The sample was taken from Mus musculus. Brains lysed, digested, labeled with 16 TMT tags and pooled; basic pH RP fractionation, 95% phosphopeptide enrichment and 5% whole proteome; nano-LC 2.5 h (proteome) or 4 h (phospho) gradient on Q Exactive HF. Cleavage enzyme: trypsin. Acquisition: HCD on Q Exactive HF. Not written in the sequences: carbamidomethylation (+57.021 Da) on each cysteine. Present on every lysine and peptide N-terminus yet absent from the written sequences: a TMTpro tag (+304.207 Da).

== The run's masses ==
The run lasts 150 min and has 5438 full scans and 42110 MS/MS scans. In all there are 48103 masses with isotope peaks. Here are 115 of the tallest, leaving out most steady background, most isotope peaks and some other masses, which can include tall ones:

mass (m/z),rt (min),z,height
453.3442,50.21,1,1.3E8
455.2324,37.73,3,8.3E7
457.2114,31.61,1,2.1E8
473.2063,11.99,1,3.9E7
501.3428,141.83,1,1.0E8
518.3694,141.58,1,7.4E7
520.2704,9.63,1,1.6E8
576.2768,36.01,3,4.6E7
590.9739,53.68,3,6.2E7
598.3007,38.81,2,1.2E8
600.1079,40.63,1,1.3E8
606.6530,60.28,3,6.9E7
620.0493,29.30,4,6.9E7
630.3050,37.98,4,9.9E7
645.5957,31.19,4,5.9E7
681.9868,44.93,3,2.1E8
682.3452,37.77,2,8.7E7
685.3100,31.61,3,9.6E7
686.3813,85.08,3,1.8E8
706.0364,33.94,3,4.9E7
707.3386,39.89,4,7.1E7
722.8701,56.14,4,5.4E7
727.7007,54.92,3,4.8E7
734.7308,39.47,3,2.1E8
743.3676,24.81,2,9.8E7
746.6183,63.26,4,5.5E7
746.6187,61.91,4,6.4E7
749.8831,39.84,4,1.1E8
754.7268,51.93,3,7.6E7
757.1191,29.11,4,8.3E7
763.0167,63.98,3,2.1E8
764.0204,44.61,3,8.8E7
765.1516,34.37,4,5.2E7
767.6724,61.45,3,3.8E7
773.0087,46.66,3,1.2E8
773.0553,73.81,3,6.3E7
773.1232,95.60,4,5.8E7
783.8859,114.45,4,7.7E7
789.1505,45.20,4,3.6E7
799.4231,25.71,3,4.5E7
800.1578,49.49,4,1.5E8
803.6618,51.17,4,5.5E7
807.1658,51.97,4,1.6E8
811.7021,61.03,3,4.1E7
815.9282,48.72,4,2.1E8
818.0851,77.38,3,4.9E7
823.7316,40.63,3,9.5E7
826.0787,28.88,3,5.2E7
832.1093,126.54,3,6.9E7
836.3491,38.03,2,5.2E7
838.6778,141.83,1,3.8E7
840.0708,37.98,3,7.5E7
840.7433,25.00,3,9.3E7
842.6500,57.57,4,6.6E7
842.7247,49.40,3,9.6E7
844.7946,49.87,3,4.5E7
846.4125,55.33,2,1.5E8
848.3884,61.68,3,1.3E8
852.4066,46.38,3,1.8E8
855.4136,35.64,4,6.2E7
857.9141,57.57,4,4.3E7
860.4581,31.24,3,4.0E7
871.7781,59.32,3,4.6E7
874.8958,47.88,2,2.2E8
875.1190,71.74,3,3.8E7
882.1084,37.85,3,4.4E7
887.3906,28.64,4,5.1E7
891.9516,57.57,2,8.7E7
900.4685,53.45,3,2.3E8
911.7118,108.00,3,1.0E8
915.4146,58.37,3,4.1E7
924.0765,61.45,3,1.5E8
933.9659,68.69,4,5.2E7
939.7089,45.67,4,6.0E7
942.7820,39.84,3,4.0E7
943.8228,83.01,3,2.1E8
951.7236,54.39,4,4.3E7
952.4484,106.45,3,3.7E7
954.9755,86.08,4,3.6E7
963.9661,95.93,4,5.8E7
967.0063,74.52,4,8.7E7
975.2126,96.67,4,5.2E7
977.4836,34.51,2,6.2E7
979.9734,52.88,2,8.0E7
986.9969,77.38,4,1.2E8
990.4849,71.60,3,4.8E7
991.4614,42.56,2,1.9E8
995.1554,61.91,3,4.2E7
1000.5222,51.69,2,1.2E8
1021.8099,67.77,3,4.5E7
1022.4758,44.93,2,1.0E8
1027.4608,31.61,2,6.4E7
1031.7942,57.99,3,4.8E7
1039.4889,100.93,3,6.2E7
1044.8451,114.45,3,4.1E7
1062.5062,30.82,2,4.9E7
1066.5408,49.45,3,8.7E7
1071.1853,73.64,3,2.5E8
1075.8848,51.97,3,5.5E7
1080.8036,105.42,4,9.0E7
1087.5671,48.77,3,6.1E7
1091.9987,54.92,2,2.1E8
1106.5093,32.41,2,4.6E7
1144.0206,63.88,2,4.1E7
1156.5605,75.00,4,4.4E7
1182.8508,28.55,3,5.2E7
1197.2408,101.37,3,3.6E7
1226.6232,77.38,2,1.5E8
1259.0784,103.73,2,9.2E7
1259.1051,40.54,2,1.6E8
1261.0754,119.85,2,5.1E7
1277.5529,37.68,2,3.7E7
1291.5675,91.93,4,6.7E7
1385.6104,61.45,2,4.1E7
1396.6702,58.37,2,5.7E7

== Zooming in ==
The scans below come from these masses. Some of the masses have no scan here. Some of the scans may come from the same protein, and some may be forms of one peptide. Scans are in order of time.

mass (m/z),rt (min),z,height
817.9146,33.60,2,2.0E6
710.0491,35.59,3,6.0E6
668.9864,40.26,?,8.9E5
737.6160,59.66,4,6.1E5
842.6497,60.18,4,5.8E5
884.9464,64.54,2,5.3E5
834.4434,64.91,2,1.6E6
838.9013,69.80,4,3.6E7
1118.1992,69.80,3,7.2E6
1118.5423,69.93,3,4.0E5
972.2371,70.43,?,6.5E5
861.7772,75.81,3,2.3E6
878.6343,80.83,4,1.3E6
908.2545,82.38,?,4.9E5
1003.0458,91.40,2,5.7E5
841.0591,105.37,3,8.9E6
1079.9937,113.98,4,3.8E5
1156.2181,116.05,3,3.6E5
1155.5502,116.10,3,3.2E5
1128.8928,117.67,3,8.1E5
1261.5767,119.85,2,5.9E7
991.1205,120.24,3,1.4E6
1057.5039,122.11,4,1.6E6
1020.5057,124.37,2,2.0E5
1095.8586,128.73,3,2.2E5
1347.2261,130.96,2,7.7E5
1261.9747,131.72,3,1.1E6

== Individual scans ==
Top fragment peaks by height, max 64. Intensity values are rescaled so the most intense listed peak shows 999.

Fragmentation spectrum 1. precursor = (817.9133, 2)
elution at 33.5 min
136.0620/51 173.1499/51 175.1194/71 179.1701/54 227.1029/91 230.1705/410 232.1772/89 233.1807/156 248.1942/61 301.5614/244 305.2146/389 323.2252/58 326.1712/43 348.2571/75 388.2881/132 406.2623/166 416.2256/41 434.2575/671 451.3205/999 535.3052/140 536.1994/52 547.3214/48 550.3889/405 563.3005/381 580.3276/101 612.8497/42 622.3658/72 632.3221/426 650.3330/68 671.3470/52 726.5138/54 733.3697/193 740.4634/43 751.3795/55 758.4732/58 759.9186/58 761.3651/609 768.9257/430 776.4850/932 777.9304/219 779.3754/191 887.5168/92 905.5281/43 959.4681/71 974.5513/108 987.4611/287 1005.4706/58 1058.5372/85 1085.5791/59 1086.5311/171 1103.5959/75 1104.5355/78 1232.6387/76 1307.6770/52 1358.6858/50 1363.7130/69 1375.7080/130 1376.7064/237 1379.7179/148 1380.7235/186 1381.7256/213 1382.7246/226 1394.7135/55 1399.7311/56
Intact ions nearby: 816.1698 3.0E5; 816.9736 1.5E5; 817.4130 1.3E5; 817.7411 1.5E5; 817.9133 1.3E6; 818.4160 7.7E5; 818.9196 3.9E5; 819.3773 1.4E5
Candidate peptides:
#1 EES[+79.9663]EPEVK [99%]
From: Microtubule-associated protein 1A (Map1a, Q9QYR6)
Explained peaks: y1 = 451.3205, y2 = 550.3889, y4 = 776.4850, y5 = 905.5281, b1 = 434.2575, b2 = 563.3005, y4-18 = 758.4732, y5-18 = 887.5168, y6-98 = 974.5513, y7-98 = 1103.5959, b3-98 = 632.3221, b4-98 = 761.3651, b6-98 = 987.4611, b7-98 = 1086.5311, a1 = 406.2623, a2 = 535.3052, precursor-98^2+ = 768.9257, EP internal = 227.1029, PEV internal = 326.1712, intact tag = 305.2146

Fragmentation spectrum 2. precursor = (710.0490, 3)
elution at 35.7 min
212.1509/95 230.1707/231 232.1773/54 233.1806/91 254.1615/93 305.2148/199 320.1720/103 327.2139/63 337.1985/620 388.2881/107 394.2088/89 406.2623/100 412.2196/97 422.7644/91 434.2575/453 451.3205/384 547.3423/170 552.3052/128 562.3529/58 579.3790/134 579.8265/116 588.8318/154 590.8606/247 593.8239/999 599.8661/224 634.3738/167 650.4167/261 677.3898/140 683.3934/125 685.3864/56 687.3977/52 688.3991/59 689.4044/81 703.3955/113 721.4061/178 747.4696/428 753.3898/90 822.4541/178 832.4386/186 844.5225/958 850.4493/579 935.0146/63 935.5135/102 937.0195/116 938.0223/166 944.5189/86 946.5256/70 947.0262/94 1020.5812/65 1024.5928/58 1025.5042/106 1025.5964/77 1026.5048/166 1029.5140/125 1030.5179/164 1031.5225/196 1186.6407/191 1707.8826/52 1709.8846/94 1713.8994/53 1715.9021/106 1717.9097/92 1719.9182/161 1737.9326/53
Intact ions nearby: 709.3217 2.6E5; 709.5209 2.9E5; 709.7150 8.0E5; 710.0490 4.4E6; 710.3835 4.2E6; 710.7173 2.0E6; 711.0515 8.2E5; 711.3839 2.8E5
Candidate peptides:
#1 ELSSEPRT[+79.9663]PPAQK [99%]
From: Microtubule-associated protein 1A (Map1a, Q9QYR6)
Explained peaks: y1 = 451.3205, y2 = 579.3790, y3 = 650.4167, y4 = 747.4696, y5 = 844.5225, y5^2+ = 422.7644, b1 = 434.2575, b2 = 547.3423, b3 = 634.3738, b4 = 721.4061, b5 = 850.4493, b7^2+ = 552.3052, y2-17 = 562.3529, y8-98^2+ = 590.8606, b4-18 = 703.3955, b5-18 = 832.4386, b8-98 = 1186.6407, b8-98^2+ = 593.8239, a1 = 406.2623, a5 = 822.4541, precursor-98^3+ = 677.3898, PR internal = 254.1615, PPAQ internal = 394.2088, intact tag = 305.2148

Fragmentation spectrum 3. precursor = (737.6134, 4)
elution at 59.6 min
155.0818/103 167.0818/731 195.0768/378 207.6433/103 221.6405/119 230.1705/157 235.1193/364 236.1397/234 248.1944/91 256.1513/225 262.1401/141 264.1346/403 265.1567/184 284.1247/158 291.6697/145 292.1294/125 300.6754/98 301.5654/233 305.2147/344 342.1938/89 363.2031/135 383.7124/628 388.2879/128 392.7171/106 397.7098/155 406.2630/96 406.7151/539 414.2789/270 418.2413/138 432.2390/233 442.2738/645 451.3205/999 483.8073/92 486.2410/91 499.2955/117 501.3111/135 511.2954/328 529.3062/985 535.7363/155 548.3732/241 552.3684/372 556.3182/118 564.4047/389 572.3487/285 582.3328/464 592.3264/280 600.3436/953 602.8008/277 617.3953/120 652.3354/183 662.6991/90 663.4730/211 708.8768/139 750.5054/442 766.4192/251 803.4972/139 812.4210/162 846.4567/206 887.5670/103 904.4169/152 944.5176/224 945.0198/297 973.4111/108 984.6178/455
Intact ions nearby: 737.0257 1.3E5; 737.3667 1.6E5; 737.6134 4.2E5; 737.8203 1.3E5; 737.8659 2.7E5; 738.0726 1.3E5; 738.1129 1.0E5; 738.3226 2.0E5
Candidate peptides:
#1 HSPGEIT[+79.9663]GPGGHFM[+15.9949]TSDSSLTK [50%]
#2 HSPGEITGPGGHFM[+15.9949]TS[+79.9663]DSSLTK [10%]
#3 HSPGEITGPGGHFM[+15.9949]TSDS[+79.9663]SLTK [10%]
#4 HSPGEITGPGGHFM[+15.9949]T[+79.9663]SDSSLTK [10%]
Localization is not certain.
From: Microtubule-associated protein 1A (Map1a, Q9QYR6)
Explained peaks (best match): y1 = 451.3205, y2 = 552.3684, b1 = 442.2738, b1^2+ = 221.6405, b2 = 529.3062, b2^2+ = 265.1567, b4^2+ = 342.1938, b5 = 812.4210, b5^2+ = 406.7151, b2-18 = 511.2954, b2-18^2+ = 256.1513, b5-18^2+ = 397.7098, a1 = 414.2789, a2 = 501.3111, PGE internal = 284.1247, intact tag = 305.2147

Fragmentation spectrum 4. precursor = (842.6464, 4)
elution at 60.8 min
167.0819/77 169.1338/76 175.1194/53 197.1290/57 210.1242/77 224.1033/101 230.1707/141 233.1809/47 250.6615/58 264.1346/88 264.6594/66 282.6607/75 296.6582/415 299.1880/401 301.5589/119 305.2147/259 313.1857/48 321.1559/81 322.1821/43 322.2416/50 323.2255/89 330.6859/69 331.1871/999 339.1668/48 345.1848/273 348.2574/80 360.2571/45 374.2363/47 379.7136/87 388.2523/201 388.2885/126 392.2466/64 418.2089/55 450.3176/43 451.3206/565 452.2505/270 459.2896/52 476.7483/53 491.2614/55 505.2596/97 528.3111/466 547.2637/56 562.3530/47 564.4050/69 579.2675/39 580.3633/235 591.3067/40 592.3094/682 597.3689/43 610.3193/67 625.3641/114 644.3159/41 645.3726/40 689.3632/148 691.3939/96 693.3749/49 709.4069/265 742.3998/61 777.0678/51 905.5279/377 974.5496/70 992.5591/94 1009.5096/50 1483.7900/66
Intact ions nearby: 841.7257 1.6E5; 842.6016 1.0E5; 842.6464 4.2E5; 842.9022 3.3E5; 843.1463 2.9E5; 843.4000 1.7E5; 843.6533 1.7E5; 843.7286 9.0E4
Candidate peptides:
#1 M[+15.9949]AS[+79.9663]PPPSGPPSAAHTPFHQS[+79.9663]PVEEK [75%]
#2 M[+15.9949]AS[+79.9663]PPPSGPPSAAHT[+79.9663]PFHQSPVEEK [5%]
Localization is not certain.
From: Microtubule-associated protein 1A (Map1a, Q9QYR6), if the peptide is right
Explained peaks (best match): y1 = 451.3206, y2 = 580.3633, y3 = 709.4069, y5 = 905.5279, b1 = 452.2505, y2-18 = 562.3530, y3-18 = 691.3939, y6-98 = 974.5496, y10-98 = 1483.7900, y10-98^2+ = 742.3998, b2-64 = 459.2896, b3-98 = 592.3094, b4-98 = 689.3632, PPSG internal = 339.1668, intact tag = 305.2147

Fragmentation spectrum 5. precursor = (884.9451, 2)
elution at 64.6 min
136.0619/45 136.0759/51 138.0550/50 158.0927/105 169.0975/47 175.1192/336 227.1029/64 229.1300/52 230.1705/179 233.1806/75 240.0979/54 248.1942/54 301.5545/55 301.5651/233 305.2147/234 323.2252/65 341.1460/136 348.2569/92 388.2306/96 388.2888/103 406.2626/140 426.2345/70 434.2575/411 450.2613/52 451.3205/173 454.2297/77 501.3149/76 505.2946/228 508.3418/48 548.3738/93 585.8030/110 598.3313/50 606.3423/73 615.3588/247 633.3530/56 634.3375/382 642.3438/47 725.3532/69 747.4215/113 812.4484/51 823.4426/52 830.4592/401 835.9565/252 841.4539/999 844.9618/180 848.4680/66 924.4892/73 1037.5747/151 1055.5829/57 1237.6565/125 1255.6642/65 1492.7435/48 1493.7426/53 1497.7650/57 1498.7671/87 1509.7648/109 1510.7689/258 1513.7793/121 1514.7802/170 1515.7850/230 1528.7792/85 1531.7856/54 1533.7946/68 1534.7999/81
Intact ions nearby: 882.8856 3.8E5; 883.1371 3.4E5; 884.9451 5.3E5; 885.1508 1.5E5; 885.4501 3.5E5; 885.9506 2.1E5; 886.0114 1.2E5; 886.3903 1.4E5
Candidate peptides:
#1 EAELT[+79.9663]PENIAAAR [99%]
From: Microtubule-associated protein 1A (Map1a, Q9QYR6)
Explained peaks: y1 = 175.1192, y4 = 388.2306, y5 = 501.3149, y6 = 615.3588, y8 = 841.4539, b1 = 434.2575, b2 = 505.2946, b3 = 634.3375, b4 = 747.4215, y1-17 = 158.0927, y2-17 = 229.1300, y6-17 = 598.3313, y8-18 = 823.4426, y9-98 = 924.4892, y10-98 = 1037.5747, y12-98 = 1237.6565, b5-98 = 830.4592, a1 = 406.2626, a3 = 606.3423, precursor-98^2+ = 835.9565, PE internal = 227.1029, PEN internal = 341.1460, PENI internal = 454.2297, intact tag = 305.2147

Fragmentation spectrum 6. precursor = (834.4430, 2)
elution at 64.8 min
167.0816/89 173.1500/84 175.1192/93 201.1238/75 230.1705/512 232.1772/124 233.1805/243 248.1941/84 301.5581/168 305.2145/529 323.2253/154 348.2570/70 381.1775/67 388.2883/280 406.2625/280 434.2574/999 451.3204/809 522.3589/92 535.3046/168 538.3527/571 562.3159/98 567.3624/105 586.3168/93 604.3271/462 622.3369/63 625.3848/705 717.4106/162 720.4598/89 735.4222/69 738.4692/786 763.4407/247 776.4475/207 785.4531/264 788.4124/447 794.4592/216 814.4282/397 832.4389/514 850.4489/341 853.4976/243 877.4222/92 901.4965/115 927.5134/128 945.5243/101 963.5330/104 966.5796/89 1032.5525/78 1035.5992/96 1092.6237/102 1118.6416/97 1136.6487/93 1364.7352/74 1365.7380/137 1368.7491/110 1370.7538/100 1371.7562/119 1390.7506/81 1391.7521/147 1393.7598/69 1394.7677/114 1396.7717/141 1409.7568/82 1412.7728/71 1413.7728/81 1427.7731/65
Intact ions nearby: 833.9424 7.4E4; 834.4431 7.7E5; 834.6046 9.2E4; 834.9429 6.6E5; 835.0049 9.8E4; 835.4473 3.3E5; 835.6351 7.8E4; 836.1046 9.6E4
Candidate peptides:
#1 ETS[+79.9663]LDISSK [99%]
From: Microtubule-associated protein 1A (Map1a, Q9QYR6)
Explained peaks: y1 = 451.3204, y2 = 538.3527, y3 = 625.3848, y4 = 738.4692, y5 = 853.4976, y6 = 966.5796, b1 = 434.2574, b2 = 535.3046, y4-18 = 720.4598, y7-98 = 1035.5992, y8-98 = 1136.6487, b3-98 = 604.3271, b4-98 = 717.4106, b5-98 = 832.4389, b6-98 = 945.5243, b7-98 = 1032.5525, a1 = 406.2625, precursor-98^2+ = 785.4531, IS internal = 201.1238, intact tag = 305.2145

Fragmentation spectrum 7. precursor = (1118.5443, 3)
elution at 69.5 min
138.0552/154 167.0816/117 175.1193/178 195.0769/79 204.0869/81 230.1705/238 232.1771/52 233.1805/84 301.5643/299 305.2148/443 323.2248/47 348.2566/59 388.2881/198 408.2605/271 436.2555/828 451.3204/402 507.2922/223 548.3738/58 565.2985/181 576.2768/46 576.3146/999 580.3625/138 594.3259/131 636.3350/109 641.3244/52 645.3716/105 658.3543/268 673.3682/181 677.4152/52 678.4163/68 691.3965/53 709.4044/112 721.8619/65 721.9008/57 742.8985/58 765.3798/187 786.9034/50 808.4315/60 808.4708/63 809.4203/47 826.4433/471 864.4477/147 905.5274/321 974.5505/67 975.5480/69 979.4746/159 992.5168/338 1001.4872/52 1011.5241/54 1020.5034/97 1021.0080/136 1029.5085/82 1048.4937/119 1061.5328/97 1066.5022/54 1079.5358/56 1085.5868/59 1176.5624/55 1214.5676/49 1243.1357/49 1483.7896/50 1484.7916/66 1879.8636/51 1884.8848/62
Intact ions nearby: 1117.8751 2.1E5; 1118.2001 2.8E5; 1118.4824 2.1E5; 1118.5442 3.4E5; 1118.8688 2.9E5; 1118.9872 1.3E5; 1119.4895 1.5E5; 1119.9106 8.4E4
Candidate peptides:
#1 MASPPPS[+79.9663]GPPSAAHTPFHQS[+79.9663]PVEEK with an M+2 precursor [30%]
#2 MAS[+79.9663]PPPSGPPSAAHTPFHQS[+79.9663]PVEEK with an M+2 precursor [25%]
#3 MASPPPSGPPSAAHT[+79.9663]PFHQS[+79.9663]PVEEK with an M+2 precursor [20%]
#4 MASPPPSGPPS[+79.9663]AAHTPFHQS[+79.9663]PVEEK with an M+2 precursor [5%]
Localization is not certain.
From: Microtubule-associated protein 1A (Map1a, Q9QYR6)
Explained peaks (best match): y1 = 451.3204, y2 = 580.3625, y3 = 709.4044, y4 = 808.4708, y5 = 905.5274, b1 = 436.2555, b2 = 507.2922, b3 = 594.3259, y3-18 = 691.3965, y6-98 = 974.5505, y10-98 = 1483.7896, b3-18 = 576.3146, b4-18 = 673.3682, b8-98 = 1011.5241, a1 = 408.2605, intact tag = 305.2148, y6-98 M+1 = 975.5480, y10-98 M+1 = 1484.7916

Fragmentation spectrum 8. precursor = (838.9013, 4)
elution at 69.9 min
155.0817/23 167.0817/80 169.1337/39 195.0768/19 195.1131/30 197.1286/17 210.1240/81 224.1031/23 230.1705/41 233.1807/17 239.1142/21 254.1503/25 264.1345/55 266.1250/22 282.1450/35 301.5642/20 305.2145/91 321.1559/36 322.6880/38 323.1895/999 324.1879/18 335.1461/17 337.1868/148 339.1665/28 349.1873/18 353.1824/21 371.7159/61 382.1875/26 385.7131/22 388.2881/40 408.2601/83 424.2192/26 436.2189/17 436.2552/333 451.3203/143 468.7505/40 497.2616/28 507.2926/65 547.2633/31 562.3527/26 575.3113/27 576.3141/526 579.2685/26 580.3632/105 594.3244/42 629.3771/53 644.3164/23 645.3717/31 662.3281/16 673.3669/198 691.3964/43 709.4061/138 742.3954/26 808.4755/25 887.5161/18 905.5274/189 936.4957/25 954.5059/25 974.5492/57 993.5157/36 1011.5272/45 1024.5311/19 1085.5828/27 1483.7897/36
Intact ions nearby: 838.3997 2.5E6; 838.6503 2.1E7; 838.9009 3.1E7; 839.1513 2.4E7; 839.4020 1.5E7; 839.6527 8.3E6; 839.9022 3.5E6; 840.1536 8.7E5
Candidate peptides:
#1 MAS[+79.9663]PPPSGPPSAAHTPFHQS[+79.9663]PVEEK with an M+1 precursor [95%]
From: Microtubule-associated protein 1A (Map1a, Q9QYR6)
Explained peaks: y1 = 451.3203, y2 = 580.3632, y3 = 709.4061, y4 = 808.4755, y5 = 905.5274, b1 = 436.2552, b2 = 507.2926, y2-18 = 562.3527, y3-18 = 691.3964, y5-18 = 887.5161, y6-98 = 974.5492, y10-98 = 1483.7897, y10-98^2+ = 742.3954, y16-98^2+ = 1024.5311, b3-98 = 576.3141, b4-98 = 673.3669, b7-98 = 954.5059, b8-98 = 1011.5272, a1 = 408.2601, GP internal = 155.0817, PV-28 internal = 169.1337, PP internal = 195.1131, PV internal = 197.1286, HT internal = 239.1142, PPS-18 internal = 264.1345, HQ internal = 266.1250, PPS internal = 282.1450, PPSG internal = 339.1665, PPSA internal = 353.1824, PFH internal = 382.1875, PPSAA internal = 424.2192, PPPSG internal = 436.2189, intact tag = 305.2145

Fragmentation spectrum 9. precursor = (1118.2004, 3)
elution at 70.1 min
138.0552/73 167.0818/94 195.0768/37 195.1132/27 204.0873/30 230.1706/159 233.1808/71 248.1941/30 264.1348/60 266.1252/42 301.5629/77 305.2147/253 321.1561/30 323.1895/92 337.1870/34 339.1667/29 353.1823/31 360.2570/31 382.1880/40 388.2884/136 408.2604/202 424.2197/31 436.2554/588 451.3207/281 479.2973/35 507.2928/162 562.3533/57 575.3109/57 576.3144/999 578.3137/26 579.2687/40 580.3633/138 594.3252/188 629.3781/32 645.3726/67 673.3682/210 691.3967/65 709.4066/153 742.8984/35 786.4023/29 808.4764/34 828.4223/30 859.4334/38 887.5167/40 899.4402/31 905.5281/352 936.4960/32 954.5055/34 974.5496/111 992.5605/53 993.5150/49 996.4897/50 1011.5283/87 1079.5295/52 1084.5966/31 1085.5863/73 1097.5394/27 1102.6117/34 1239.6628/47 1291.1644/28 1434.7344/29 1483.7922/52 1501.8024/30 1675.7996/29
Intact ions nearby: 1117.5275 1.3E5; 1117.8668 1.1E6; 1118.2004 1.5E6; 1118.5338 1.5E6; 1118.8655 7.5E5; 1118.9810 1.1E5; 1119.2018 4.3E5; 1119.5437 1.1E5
Candidate peptides:
#1 MAS[+79.9663]PPPSGPPSAAHTPFHQS[+79.9663]PVEEK with an M+1 precursor [35%]
#2 MASPPPS[+79.9663]GPPSAAHTPFHQS[+79.9663]PVEEK with an M+1 precursor [25%]
#3 MAS[+79.9663]PPPSGPPSAAHT[+79.9663]PFHQSPVEEK with an M+1 precursor [15%]
#4 MASPPPS[+79.9663]GPPSAAHT[+79.9663]PFHQSPVEEK with an M+1 precursor [10%]
Localization is not certain.
From: Microtubule-associated protein 1A (Map1a, Q9QYR6)
Explained peaks (best match): y1 = 451.3207, y2 = 580.3633, y3 = 709.4066, y4 = 808.4764, y5 = 905.5281, b1 = 436.2554, b2 = 507.2928, y2-18 = 562.3533, y3-18 = 691.3967, y5-18 = 887.5167, y6-98 = 974.5496, y7-98 = 1102.6117, y8-98 = 1239.6628, y10-98 = 1483.7922, b3-98 = 576.3144, b4-98 = 673.3682, b7-98 = 954.5055, b8-98 = 1011.5283, b13-98 = 1434.7344, b14-98^2+ = 786.4023, a1 = 408.2604, a2 = 479.2973, PP internal = 195.1132, HQ internal = 266.1252, PPSG internal = 339.1667, PPSA internal = 353.1823, PFH internal = 382.1880, PPSAA internal = 424.2197, intact tag = 305.2147

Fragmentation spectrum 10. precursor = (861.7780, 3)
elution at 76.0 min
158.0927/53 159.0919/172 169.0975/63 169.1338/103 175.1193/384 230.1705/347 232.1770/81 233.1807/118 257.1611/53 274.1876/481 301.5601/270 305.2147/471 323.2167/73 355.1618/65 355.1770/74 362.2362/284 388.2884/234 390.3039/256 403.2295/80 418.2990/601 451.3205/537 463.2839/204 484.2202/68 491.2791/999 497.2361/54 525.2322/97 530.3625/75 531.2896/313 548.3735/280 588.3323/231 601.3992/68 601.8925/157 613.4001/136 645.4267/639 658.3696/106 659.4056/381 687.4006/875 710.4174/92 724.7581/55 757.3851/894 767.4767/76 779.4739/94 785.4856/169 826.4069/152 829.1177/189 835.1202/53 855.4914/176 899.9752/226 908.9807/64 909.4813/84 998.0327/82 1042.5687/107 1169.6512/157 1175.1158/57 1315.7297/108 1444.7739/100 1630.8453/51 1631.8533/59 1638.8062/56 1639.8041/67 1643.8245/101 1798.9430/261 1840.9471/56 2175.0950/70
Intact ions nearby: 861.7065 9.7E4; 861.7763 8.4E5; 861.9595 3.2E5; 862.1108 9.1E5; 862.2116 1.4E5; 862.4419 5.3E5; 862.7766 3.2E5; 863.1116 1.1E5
Candidate peptides:
#1 GEPVPAWEGKS[+79.9663]PEQEVR [99%]
From: Microtubule-associated protein 1A (Map1a, Q9QYR6)
Explained peaks: y1 = 175.1193, y2 = 274.1876, y3 = 403.2295, y4 = 531.2896, y6 = 757.3851, b1 = 362.2362, b2 = 491.2791, b3 = 588.3323, b4 = 687.4006, b6 = 855.4914, y1-17 = 158.0927, y2-17 = 257.1611, y7-98 = 826.4069, y9-98 = 1315.7297, y9-98^2+ = 658.3696, y10-98 = 1444.7739, y11-98 = 1630.8453, y13-98 = 1798.9430, y13-98^2+ = 899.9752, y15-98^2+ = 998.0327, a2 = 463.2839, a4 = 659.4056, precursor-98^3+ = 829.1177, PA internal = 169.0975, PEQ internal = 355.1618, PAW internal = 355.1770, PAWE internal = 484.2202, imm. W = 159.0919, intact tag = 305.2147, y11-98 M+1 = 1631.8533

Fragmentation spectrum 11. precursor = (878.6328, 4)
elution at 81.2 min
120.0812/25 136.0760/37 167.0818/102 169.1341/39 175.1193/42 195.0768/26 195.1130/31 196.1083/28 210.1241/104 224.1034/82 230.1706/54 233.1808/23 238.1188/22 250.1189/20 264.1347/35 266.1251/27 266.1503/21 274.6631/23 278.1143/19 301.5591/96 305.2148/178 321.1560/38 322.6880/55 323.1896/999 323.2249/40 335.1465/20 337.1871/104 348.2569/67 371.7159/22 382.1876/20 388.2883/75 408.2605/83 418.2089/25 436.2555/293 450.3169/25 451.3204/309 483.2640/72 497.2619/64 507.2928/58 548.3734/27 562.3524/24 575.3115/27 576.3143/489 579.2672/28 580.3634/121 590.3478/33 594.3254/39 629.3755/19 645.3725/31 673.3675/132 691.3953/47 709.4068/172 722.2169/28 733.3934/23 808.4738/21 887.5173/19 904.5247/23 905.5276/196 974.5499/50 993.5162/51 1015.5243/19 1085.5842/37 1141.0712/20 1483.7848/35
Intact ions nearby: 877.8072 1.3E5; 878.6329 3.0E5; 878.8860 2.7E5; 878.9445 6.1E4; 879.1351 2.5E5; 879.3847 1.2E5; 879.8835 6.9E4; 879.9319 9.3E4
Candidate peptides:
#1 MAS[+79.9663]PPPSGPPS[+79.9663]AAHT[+79.9663]PFHQS[+79.9663]PVEEK [40%]
#2 MAS[+79.9663]PPPS[+79.9663]GPPSAAHT[+79.9663]PFHQS[+79.9663]PVEEK [40%]
#3 MAS[+79.9663]PPPS[+79.9663]GPPS[+79.9663]AAHTPFHQS[+79.9663]PVEEK [10%]
Localization is not certain.
From: Microtubule-associated protein 1A (Map1a, Q9QYR6)
Explained peaks (best match): y1 = 451.3204, y2 = 580.3634, y3 = 709.4068, y4 = 808.4738, y5 = 905.5276, b1 = 436.2555, b2 = 507.2928, y2-18 = 562.3524, y3-18 = 691.3953, y5-18 = 887.5173, y6-98 = 974.5499, y10-98 = 1483.7848, b3-98 = 576.3143, b4-98 = 673.3675, a1 = 408.2605, PP internal = 195.1130, HQ internal = 266.1251, PFH internal = 382.1876, imm. F = 120.0812, intact tag = 305.2148

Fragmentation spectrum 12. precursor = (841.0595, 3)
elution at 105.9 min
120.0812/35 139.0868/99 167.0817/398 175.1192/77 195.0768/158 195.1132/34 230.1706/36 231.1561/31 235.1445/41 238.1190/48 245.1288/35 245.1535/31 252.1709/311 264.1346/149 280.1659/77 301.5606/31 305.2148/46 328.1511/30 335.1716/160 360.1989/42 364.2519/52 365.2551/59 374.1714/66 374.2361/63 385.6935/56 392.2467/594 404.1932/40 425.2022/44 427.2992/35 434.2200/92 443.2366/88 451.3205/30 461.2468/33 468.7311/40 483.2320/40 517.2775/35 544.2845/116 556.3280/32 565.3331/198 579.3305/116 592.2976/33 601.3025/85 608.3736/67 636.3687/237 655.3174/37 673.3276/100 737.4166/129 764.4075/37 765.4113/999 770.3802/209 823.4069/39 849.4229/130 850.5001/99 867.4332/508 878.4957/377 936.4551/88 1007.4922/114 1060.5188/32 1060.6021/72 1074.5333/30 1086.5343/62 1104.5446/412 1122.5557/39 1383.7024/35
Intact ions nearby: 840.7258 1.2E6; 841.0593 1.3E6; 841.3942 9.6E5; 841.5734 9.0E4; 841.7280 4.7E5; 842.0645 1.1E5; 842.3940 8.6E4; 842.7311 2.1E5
Candidate peptides:
#1 SPFEIIS[+79.9663]PPAS[+79.9663]PPEM[+15.9949]TGQR [85%]
From: Microtubule-associated protein 1A (Map1a, Q9QYR6)
Explained peaks: y1 = 175.1192, y3 = 360.1989, y4 = 461.2468, b1 = 392.2467, b3 = 636.3687, b4 = 765.4113, b5 = 878.4957, y4-18 = 443.2366, y5-64 = 544.2845, y6-64 = 673.3276, y7-64 = 770.3802, y8-64 = 867.4332, b7-98 = 1060.6021, a1 = 364.2519, a3 = 608.3736, a4 = 737.4166, a5 = 850.5001, PFE internal = 374.1714, imm. F = 120.0812, intact tag = 305.2148

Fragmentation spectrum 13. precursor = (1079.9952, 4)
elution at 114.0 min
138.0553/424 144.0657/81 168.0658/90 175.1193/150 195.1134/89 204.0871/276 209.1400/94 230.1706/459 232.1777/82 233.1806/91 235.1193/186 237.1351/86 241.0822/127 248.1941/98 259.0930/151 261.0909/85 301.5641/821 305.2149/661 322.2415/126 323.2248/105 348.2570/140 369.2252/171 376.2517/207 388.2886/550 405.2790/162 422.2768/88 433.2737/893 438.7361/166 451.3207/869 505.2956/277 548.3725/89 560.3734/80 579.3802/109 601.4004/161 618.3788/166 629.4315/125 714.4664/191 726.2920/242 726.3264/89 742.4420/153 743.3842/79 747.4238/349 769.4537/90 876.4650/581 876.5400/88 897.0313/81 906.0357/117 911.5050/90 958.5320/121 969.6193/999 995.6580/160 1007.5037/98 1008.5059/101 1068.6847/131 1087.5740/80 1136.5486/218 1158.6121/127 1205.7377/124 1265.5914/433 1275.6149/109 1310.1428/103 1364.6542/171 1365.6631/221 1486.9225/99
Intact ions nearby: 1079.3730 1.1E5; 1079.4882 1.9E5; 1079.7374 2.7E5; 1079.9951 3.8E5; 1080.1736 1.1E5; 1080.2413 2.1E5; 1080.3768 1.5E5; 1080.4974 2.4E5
Candidate peptides:
#1 AELEEMEEVHPS[+79.9663]DEEEEETKAES[+79.9663]FYQK with an M+2 precursor [70%]
#2 AELEEMEEVHPSDEEEEET[+79.9663]KAES[+79.9663]FYQK with an M+2 precursor [25%]
Localization is not certain.
From: Microtubule-associated protein 1A (Map1a, Q9QYR6)
Explained peaks (best match): y1 = 451.3207, y2 = 579.3802, y3 = 742.4420, b1 = 376.2517, b2 = 505.2956, b3 = 618.3788, b4 = 747.4238, b5 = 876.4650, b6 = 1007.5037, b7 = 1136.5486, b8 = 1265.5914, b9 = 1364.6542, y5-98 = 958.5320, y6-98 = 1087.5740, y7-98 = 1158.6121, a1 = 348.2570, intact tag = 305.2149, b6 M+1 = 1008.5059, b9 M+1 = 1365.6631

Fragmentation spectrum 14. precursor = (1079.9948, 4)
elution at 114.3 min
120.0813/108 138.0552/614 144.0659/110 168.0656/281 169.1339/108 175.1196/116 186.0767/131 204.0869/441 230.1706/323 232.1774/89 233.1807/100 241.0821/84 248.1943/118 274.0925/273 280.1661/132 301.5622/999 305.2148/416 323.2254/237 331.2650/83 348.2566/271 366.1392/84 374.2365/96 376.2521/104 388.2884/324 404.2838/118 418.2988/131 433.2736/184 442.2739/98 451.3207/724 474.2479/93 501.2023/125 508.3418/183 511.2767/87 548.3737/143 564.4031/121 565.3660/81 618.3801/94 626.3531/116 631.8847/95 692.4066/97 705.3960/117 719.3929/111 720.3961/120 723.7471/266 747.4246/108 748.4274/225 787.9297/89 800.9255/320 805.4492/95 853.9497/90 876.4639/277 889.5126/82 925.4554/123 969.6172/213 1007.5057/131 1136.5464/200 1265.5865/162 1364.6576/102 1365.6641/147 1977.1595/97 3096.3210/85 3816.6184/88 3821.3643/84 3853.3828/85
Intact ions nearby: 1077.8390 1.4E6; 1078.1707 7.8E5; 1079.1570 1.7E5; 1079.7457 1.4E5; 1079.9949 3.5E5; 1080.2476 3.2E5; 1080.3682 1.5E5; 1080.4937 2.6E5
Candidate peptides:
#1 AELEEMEEVHPS[+79.9663]DEEEEETKAES[+79.9663]FYQK with an M+2 precursor [40%]
#2 AELEEMEEVHPSDEEEEET[+79.9663]KAES[+79.9663]FYQK with an M+2 precursor [30%]
#3 AELEEMEEVHPS[+79.9663]DEEEEET[+79.9663]KAESFYQK with an M+2 precursor [20%]
Localization is not certain.
From: Microtubule-associated protein 1A (Map1a, Q9QYR6)
Explained peaks (best match): y1 = 451.3207, y4 = 889.5126, b1 = 376.2521, b3 = 618.3801, b4 = 747.4246, b5 = 876.4639, b6 = 1007.5057, b7 = 1136.5464, b8 = 1265.5865, b9 = 1364.6576, a1 = 348.2566, imm. F = 120.0813, intact tag = 305.2148, b4 M+1 = 748.4274, b9 M+1 = 1365.6641

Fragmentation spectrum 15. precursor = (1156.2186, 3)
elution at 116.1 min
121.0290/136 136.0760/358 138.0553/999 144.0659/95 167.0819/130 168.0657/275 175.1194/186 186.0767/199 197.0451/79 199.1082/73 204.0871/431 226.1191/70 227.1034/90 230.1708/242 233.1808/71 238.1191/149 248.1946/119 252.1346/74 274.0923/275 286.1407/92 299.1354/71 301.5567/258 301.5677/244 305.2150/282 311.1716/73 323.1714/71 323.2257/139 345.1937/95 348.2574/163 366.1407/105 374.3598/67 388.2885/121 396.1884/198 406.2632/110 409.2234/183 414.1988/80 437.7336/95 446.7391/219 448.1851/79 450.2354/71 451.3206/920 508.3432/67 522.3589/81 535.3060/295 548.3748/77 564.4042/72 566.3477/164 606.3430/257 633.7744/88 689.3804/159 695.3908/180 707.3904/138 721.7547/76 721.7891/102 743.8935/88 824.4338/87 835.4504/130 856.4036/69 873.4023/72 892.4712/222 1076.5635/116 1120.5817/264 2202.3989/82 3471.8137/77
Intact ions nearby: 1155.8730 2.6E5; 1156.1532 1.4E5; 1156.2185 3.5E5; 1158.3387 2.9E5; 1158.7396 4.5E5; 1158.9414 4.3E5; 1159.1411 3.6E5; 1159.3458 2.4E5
Candidate peptides:
#1 TEATQGLDY[+79.9663]VPSAGTIS[+79.9663]PTSSLEEDK with an M+2 precursor [15%]
#2 TEATQGLDYVPS[+79.9663]AGTIS[+79.9663]PTSSLEEDK with an M+2 precursor [10%]
#3 TEATQGLDYVPSAGTIS[+79.9663]PTS[+79.9663]SLEEDK with an M+2 precursor [10%]
#4 TEATQGLDYVPSAGTIS[+79.9663]PTSS[+79.9663]LEEDK with an M+2 precursor [5%]
Localization is not certain.
From: Microtubule-associated protein 1A (Map1a, Q9QYR6), if the peptide is right
Explained peaks (best match): y1 = 451.3206, y2 = 566.3477, y3 = 695.3908, y4 = 824.4338, b1 = 406.2632, b2 = 535.3060, b3 = 606.3430, b4 = 707.3904, b5 = 835.4504, b6 = 892.4712, b8 = 1120.5817, b4-18 = 689.3804, GLD internal = 286.1407, QGLD internal = 414.1988, imm. Y = 136.0760, intact tag = 305.2150

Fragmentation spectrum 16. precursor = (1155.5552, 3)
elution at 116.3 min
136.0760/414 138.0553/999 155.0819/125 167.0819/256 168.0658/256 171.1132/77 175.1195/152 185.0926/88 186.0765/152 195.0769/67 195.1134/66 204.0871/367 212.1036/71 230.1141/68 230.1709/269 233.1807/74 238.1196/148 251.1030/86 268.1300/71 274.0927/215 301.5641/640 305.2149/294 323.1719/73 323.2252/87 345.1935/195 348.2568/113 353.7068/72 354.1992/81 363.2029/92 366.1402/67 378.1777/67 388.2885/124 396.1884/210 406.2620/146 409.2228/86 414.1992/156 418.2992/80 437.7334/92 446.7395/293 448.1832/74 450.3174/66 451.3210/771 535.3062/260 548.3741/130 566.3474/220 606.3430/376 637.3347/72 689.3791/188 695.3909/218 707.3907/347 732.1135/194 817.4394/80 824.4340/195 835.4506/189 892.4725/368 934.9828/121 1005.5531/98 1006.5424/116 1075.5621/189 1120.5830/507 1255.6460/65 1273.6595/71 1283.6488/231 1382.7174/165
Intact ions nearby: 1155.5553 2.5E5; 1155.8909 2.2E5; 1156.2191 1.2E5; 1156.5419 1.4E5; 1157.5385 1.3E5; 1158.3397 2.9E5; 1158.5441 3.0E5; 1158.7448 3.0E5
Candidate peptides:
#1 TEATQGLDYVPSAGTIS[+79.9663]PTSS[+79.9663]LEEDK [40%]
#2 TEATQGLDYVPSAGTISPTS[+79.9663]S[+79.9663]LEEDK [15%]
#3 TEATQGLDYVPS[+79.9663]AGTISPTSS[+79.9663]LEEDK [5%]
#4 TEATQGLDYVPSAGTIS[+79.9663]PTS[+79.9663]SLEEDK [5%]
Localization is not certain.
From: Microtubule-associated protein 1A (Map1a, Q9QYR6), if the peptide is right
Explained peaks (best match): y1 = 451.3210, y2 = 566.3474, y3 = 695.3909, y4 = 824.4340, b1 = 406.2620, b2 = 535.3062, b3 = 606.3430, b4 = 707.3907, b5 = 835.4506, b6 = 892.4725, b7 = 1005.5531, b8 = 1120.5830, b9 = 1283.6488, b10 = 1382.7174, y6-98 = 1006.5424, b4-18 = 689.3791, b5-18 = 817.4394, a9 = 1255.6460, AGT-18 internal = 212.1036, AGT internal = 230.1141, QGLD internal = 414.1992, imm. Y = 136.0760, intact tag = 305.2149

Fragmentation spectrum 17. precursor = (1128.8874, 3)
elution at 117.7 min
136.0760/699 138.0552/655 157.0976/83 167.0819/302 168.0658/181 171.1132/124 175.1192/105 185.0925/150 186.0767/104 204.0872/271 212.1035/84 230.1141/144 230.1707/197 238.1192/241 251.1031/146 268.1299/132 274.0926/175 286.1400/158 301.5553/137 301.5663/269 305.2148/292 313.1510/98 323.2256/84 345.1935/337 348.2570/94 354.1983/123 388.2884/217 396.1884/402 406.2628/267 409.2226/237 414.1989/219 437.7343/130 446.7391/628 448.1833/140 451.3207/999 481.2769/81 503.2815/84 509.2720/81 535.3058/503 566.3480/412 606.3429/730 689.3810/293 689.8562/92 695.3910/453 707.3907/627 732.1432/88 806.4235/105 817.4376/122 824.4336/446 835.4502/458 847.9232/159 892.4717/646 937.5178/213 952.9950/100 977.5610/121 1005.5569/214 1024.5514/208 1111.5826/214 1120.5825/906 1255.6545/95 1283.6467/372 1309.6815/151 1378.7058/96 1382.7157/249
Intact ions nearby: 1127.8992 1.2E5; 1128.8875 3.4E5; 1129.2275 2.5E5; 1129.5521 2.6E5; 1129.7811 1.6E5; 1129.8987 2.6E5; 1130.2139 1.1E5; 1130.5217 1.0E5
Candidate peptides:
#1 TEATQGLDYVPSAGTIS[+79.9663]PTSSLEEDK [85%]
From: Microtubule-associated protein 1A (Map1a, Q9QYR6)
Explained peaks: y1 = 451.3207, y2 = 566.3480, y3 = 695.3910, y4 = 824.4336, y5 = 937.5178, y6 = 1024.5514, y7 = 1111.5826, y9 = 1309.6815, b1 = 406.2628, b2 = 535.3058, b3 = 606.3429, b4 = 707.3907, b5 = 835.4502, b6 = 892.4717, b7 = 1005.5569, b8 = 1120.5825, b9 = 1283.6467, b10 = 1382.7157, y4-18 = 806.4235, y10-98 = 1378.7058, y10-98^2+ = 689.8562, y16-98^2+ = 952.9950, b4-18 = 689.3810, b5-18 = 817.4376, a7 = 977.5610, a9 = 1255.6545, PS-28 internal = 157.0976, PS-18 internal = 167.0819, GL internal = 171.1132, PS internal = 185.0925, TQ-18 internal = 212.1035, TQ internal = 230.1141, GLD internal = 286.1400, PSAG internal = 313.1510, QGLD internal = 414.1989, imm. Y = 136.0760, intact tag = 305.2148

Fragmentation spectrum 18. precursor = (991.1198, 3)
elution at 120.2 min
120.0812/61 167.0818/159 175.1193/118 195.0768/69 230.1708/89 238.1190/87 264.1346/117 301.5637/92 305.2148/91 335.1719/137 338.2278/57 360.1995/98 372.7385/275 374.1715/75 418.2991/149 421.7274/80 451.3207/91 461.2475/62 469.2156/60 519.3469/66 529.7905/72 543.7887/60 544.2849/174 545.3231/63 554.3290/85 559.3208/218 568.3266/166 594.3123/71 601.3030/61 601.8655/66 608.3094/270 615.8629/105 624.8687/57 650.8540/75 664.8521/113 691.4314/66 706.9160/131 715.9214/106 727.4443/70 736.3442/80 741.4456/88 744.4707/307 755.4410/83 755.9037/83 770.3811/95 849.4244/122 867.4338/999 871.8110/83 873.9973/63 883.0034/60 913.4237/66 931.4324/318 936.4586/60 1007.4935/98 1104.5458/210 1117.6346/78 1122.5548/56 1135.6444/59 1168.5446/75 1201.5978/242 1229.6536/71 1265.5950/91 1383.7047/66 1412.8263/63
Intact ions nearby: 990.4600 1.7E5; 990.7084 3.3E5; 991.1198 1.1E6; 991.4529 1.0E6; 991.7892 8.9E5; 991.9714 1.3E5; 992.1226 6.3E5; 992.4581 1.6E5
Relative to scan 12, this peptide measures about 450.18 Da heavier. Recurring here: scan 12's y1, y3 and y4.
Candidate peptides:
#1 LTRS[+79.9663]PFEIIS[+79.9663]PPAS[+79.9663]PPEM[+15.9949]TGQR [99%]
From: Microtubule-associated protein 1A (Map1a, Q9QYR6)
Explained peaks: y1 = 175.1193, y3 = 360.1995, y4 = 461.2475, y8 = 931.4324, b1 = 418.2991, b2 = 519.3469, b3^2+ = 338.2278, b4^2+ = 421.7274, b6^2+ = 543.7887, b7^2+ = 608.3094, b8^2+ = 664.8521, y5-64 = 544.2849, y7-64 = 770.3811, y8-64 = 867.4338, y8-18 = 913.4237, y11-98 = 1168.5446, y12-98 = 1265.5950, b4-98 = 744.4707, b4-98^2+ = 372.7385, b7-98 = 1117.6346, b7-98^2+ = 559.3208, b8-98^2+ = 615.8629, b10-98^2+ = 755.9037, PFE internal = 374.1715, imm. F = 120.0812, intact tag = 305.2148

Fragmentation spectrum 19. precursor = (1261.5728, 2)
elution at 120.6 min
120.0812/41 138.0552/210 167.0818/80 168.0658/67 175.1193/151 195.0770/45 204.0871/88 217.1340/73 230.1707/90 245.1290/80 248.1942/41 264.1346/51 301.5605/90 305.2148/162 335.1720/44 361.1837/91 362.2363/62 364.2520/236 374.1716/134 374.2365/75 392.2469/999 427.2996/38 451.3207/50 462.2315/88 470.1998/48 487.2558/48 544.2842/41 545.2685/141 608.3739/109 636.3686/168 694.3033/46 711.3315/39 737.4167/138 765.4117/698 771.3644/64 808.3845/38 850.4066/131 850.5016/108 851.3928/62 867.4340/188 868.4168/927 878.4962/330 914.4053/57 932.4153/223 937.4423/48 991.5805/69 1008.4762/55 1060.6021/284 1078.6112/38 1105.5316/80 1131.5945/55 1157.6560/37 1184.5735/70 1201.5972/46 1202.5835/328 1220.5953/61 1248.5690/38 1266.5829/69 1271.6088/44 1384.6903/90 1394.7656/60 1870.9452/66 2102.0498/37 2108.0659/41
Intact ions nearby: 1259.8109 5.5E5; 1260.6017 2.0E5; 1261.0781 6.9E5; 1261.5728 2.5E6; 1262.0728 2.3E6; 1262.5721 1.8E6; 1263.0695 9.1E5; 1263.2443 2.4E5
Relative to scan 12, the neutral mass is about 0.97 Da heavier. The peaks in common include scan 12's b1, b3, b4, b5 and y1.
Candidate peptides:
#1 SPFEIISPPAS[+79.9663]PPEM[+15.9949]T[+79.9663]GQ[+0.9840]R [80%]
From: Microtubule-associated protein 1A (Map1a, Q9QYR6), if the peptide is right
Explained peaks: y1 = 175.1193, y3 = 361.1837, b1 = 392.2469, b3 = 636.3686, b4 = 765.4117, b5 = 878.4962, b6 = 991.5805, b7 = 1078.6112, y8-98 = 914.4053, b7-18 = 1060.6021, b8-18 = 1157.6560, a1 = 364.2520, a3 = 608.3739, a4 = 737.4167, a5 = 850.5016, PFE internal = 374.1716, PFEI internal = 487.2558, imm. F = 120.0812, intact tag = 305.2148

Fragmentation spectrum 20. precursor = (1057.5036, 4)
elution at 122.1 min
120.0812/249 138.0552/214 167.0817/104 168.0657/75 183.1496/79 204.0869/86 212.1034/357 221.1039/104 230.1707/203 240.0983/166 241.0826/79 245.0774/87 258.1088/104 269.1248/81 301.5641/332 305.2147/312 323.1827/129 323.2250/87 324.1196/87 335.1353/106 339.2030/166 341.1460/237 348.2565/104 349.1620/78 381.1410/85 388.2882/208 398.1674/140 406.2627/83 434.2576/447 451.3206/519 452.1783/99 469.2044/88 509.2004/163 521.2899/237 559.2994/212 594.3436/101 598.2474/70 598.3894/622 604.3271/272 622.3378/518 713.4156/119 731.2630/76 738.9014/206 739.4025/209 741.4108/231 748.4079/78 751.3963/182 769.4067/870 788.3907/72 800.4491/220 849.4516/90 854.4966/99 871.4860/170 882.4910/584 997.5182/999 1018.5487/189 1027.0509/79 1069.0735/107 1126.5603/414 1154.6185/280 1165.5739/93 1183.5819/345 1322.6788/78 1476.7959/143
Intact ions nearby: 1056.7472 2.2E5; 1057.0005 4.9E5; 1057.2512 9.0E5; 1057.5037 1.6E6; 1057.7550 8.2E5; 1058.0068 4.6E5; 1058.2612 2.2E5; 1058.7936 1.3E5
Candidate peptides:
#1 ESTFLDEGPNEQEIT[+79.9663]PLQHTPRS[+79.9663]PWASDFK with an M+2 precursor [85%]
#2 ESTFLDEGPNEQEITPLQHT[+79.9663]PRS[+79.9663]PWASDFK with an M+2 precursor [10%]
Localization is not certain.
From: Microtubule-associated protein 1A (Map1a, Q9QYR6)
Explained peaks (best match): y1 = 451.3206, y2 = 598.3894, y3 = 713.4156, y4 = 800.4491, y5 = 871.4860, y7 = 1154.6185, b1 = 434.2576, b2 = 521.2899, b3 = 622.3378, b4 = 769.4067, b5 = 882.4910, b6 = 997.5182, b7 = 1126.5603, b8 = 1183.5819, y10-98 = 1476.7959, y10-98^2+ = 738.9014, y15-98^2+ = 1027.0509, b3-18 = 604.3271, b4-18 = 751.3963, b8-18 = 1165.5739, a1 = 406.2627, a3 = 594.3436, a4 = 741.4108, a5 = 854.4966, PN internal = 212.1034, EQ-18 internal = 240.0983, DE internal = 245.0774, EQ internal = 258.1088, GPN internal = 269.1248, PLQ internal = 339.2030, PNE internal = 341.1460, EGPN internal = 398.1674, PNEQ internal = 469.2044, PNEQE internal = 598.2474, imm. F = 120.0812, intact tag = 305.2147, y10-98^2+ M+1 = 739.4025

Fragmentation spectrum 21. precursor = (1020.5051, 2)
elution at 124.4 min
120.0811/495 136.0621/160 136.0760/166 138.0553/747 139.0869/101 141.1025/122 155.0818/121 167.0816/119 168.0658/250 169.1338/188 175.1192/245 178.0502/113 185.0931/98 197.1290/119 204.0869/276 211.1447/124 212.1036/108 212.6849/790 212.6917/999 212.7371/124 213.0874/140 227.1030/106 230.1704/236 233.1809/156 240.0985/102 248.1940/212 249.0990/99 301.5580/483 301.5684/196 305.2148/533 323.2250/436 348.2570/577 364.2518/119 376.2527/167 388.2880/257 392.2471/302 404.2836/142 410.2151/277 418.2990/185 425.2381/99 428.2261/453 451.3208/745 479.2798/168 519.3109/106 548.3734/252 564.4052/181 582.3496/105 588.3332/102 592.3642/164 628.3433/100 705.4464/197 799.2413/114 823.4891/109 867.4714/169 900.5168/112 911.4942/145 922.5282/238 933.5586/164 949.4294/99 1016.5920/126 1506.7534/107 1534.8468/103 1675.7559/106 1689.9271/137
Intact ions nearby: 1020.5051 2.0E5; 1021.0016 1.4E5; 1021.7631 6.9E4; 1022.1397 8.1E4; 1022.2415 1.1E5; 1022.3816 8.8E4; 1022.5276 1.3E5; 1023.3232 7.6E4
Candidate peptides:
#1 SSLLLDT[+79.9663]VTSIPS[+79.9663]SR [40%]
#2 SSLLLDT[+79.9663]VTSIPSS[+79.9663]R [35%]
#3 SSLLLDTVT[+79.9663]SIPS[+79.9663]SR [5%]
#4 SSLLLDTVT[+79.9663]SIPSS[+79.9663]R [5%]
Localization is not certain.
From: Microtubule-associated protein 1A (Map1a, Q9QYR6)
Explained peaks (best match): y1 = 175.1192, b1 = 392.2471, b2 = 479.2798, b3 = 592.3642, b4 = 705.4464, b6 = 933.5586, y4-98 = 428.2261, y6-98 = 628.3433, b7-98 = 1016.5920, a1 = 364.2518, intact tag = 305.2148

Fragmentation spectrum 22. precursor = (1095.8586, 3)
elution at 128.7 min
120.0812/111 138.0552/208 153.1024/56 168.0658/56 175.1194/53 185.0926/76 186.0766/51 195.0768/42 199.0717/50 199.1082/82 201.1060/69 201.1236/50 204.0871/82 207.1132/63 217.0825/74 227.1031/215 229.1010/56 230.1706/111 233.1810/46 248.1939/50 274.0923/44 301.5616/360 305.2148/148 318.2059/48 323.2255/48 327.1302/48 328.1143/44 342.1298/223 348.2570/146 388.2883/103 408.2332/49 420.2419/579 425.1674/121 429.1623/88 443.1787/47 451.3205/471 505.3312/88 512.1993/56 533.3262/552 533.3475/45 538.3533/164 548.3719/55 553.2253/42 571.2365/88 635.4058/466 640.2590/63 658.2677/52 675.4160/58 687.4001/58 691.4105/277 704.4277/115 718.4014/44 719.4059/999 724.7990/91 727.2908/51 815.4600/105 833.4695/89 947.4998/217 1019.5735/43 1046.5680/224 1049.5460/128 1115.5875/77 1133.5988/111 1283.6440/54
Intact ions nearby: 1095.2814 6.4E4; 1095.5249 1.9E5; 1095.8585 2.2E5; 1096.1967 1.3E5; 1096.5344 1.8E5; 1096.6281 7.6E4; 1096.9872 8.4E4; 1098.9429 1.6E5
Candidate peptides:
#1 DLWPMVSPEDTQSLSFSEES[+79.9663]PSK with an M+1 precursor [95%]
From: Microtubule-associated protein 1A (Map1a, Q9QYR6)
Explained peaks: y1 = 451.3205, y2 = 538.3533, y3 = 635.4058, y3^2+ = 318.2059, b1 = 420.2419, b2 = 533.3262, b3 = 719.4059, b5 = 947.4998, b6 = 1046.5680, b7 = 1133.5988, y4-98 = 704.4277, y5-98 = 833.4695, y7-98 = 1049.5460, y9-98 = 1283.6440, b7-18 = 1115.5875, a2 = 505.3312, a3 = 691.4105, SP internal = 185.0926, DT-18 internal = 199.0717, PE-28 internal = 199.1082, PM-28 internal = 201.1060, SL internal = 201.1236, DT internal = 217.0825, PE internal = 227.1031, PM internal = 229.1010, PED internal = 342.1298, SPED internal = 429.1623, PEDT internal = 443.1787, PEDTQ internal = 571.2365, PEDTQS internal = 658.2677, imm. F = 120.0812, intact tag = 305.2148

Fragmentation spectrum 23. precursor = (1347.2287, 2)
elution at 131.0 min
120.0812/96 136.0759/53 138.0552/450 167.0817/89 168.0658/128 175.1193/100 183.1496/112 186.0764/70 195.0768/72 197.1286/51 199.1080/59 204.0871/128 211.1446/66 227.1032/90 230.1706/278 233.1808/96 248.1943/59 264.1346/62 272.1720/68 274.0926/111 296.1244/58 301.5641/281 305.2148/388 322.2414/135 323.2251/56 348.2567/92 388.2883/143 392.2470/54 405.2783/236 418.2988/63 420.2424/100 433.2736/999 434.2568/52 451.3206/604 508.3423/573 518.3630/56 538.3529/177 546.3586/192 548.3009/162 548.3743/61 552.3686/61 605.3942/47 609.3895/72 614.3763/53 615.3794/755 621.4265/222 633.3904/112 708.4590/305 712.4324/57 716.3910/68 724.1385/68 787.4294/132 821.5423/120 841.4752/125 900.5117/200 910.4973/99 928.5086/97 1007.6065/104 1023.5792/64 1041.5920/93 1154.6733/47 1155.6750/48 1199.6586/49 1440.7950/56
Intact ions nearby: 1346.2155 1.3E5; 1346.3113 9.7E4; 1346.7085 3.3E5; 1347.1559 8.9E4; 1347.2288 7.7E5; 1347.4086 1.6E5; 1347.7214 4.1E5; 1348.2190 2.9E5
Candidate peptides:
#1 QLS[+79.9663]PESLGTLQFGELSLGK with an M+1 precursor [85%]
#2 QLSPES[+79.9663]LGTLQFGELSLGK with an M+1 precursor [10%]
Localization is not certain.
From: Microtubule-associated protein 1A (Map1a, Q9QYR6)
Explained peaks (best match): y1 = 451.3206, y2 = 508.3423, y3 = 621.4265, y4 = 708.4590, y5 = 821.5423, y7 = 1007.6065, y8 = 1154.6733, b1 = 433.2736, b2 = 546.3586, b3-98 = 615.3794, b4-98 = 712.4324, b5-98 = 841.4752, b6-98 = 928.5086, b7-98 = 1041.5920, b9-98 = 1199.6586, b11-98 = 1440.7950, a1 = 405.2783, a2 = 518.3630, PE-28 internal = 199.1080, PE internal = 227.1032, imm. F = 120.0812, intact tag = 305.2148, y8 M+1 = 1155.6750

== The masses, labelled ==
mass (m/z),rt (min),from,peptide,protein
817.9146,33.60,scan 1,EES[+79.9663]EPEVK,Map1a
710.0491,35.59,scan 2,ELSSEPRT[+79.9663]PPAQK,Map1a
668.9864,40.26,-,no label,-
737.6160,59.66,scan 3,HSPGEIT[+79.9663]GPGGHFM[+15.9949]TSDSSLTK (site uncertain),Map1a
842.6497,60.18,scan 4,M[+15.9949]AS[+79.9663]PPPSGPPSAAHTPFHQS[+79.9663]PVEEK (uncertain),"Map1a, if the peptide is right"
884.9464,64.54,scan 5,EAELT[+79.9663]PENIAAAR,Map1a
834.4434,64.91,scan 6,ETS[+79.9663]LDISSK,Map1a
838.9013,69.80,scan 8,MAS[+79.9663]PPPSGPPSAAHTPFHQS[+79.9663]PVEEK with an M+1 precursor,Map1a
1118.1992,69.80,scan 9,MAS[+79.9663]PPPSGPPSAAHTPFHQS[+79.9663]PVEEK with an M+1 precursor (site uncertain),Map1a
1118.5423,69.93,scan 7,MASPPPS[+79.9663]GPPSAAHTPFHQS[+79.9663]PVEEK with an M+2 precursor (site uncertain),Map1a
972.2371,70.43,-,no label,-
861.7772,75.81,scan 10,GEPVPAWEGKS[+79.9663]PEQEVR,Map1a
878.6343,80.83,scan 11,MAS[+79.9663]PPPSGPPS[+79.9663]AAHT[+79.9663]PFHQS[+79.9663]PVEEK (site uncertain),Map1a
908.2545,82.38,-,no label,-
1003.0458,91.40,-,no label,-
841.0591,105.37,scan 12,SPFEIIS[+79.9663]PPAS[+79.9663]PPEM[+15.9949]TGQR,Map1a
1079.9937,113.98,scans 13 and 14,AELEEMEEVHPS[+79.9663]DEEEEETKAES[+79.9663]FYQK with an M+2 precursor (site uncertain),Map1a
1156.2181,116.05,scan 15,TEATQGLDY[+79.9663]VPSAGTIS[+79.9663]PTSSLEEDK with an M+2 precursor (only a guess),"Map1a, if the peptide is right"
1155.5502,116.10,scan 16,TEATQGLDYVPSAGTIS[+79.9663]PTSS[+79.9663]LEEDK (only a guess),"Map1a, if the peptide is right"
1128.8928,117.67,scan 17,TEATQGLDYVPSAGTIS[+79.9663]PTSSLEEDK,Map1a
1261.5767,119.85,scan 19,SPFEIISPPAS[+79.9663]PPEM[+15.9949]T[+79.9663]GQ[+0.9840]R (uncertain),"Map1a, if the peptide is right"
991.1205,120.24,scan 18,LTRS[+79.9663]PFEIIS[+79.9663]PPAS[+79.9663]PPEM[+15.9949]TGQR,Map1a
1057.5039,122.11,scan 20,ESTFLDEGPNEQEIT[+79.9663]PLQHTPRS[+79.9663]PWASDFK with an M+2 precursor (site uncertain),Map1a
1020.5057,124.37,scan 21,SSLLLDT[+79.9663]VTSIPS[+79.9663]SR (site uncertain),Map1a
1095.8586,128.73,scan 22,DLWPMVSPEDTQSLSFSEES[+79.9663]PSK with an M+1 precursor,Map1a
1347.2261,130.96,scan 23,QLS[+79.9663]PESLGTLQFGELSLGK with an M+1 precursor (site uncertain),Map1a
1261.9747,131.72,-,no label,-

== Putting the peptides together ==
- Scans 1, 2, 3, 5, 6, 7, 8, 9, 10, 11, 12, 13, 14, 17, 18, 20, 21, 22 and 23: 15 peptides of Microtubule-associated protein 1A (Map1a, Q9QYR6). These scans cover residues 497-509, 629-649, 656-682, 864-904, 989-1013, 1171-1221, 1288-1309, 1638-1654, 1698-1727 and 1759-1780 of its 2776 residues. Scans 4, 15, 16 and 19 may belong here too.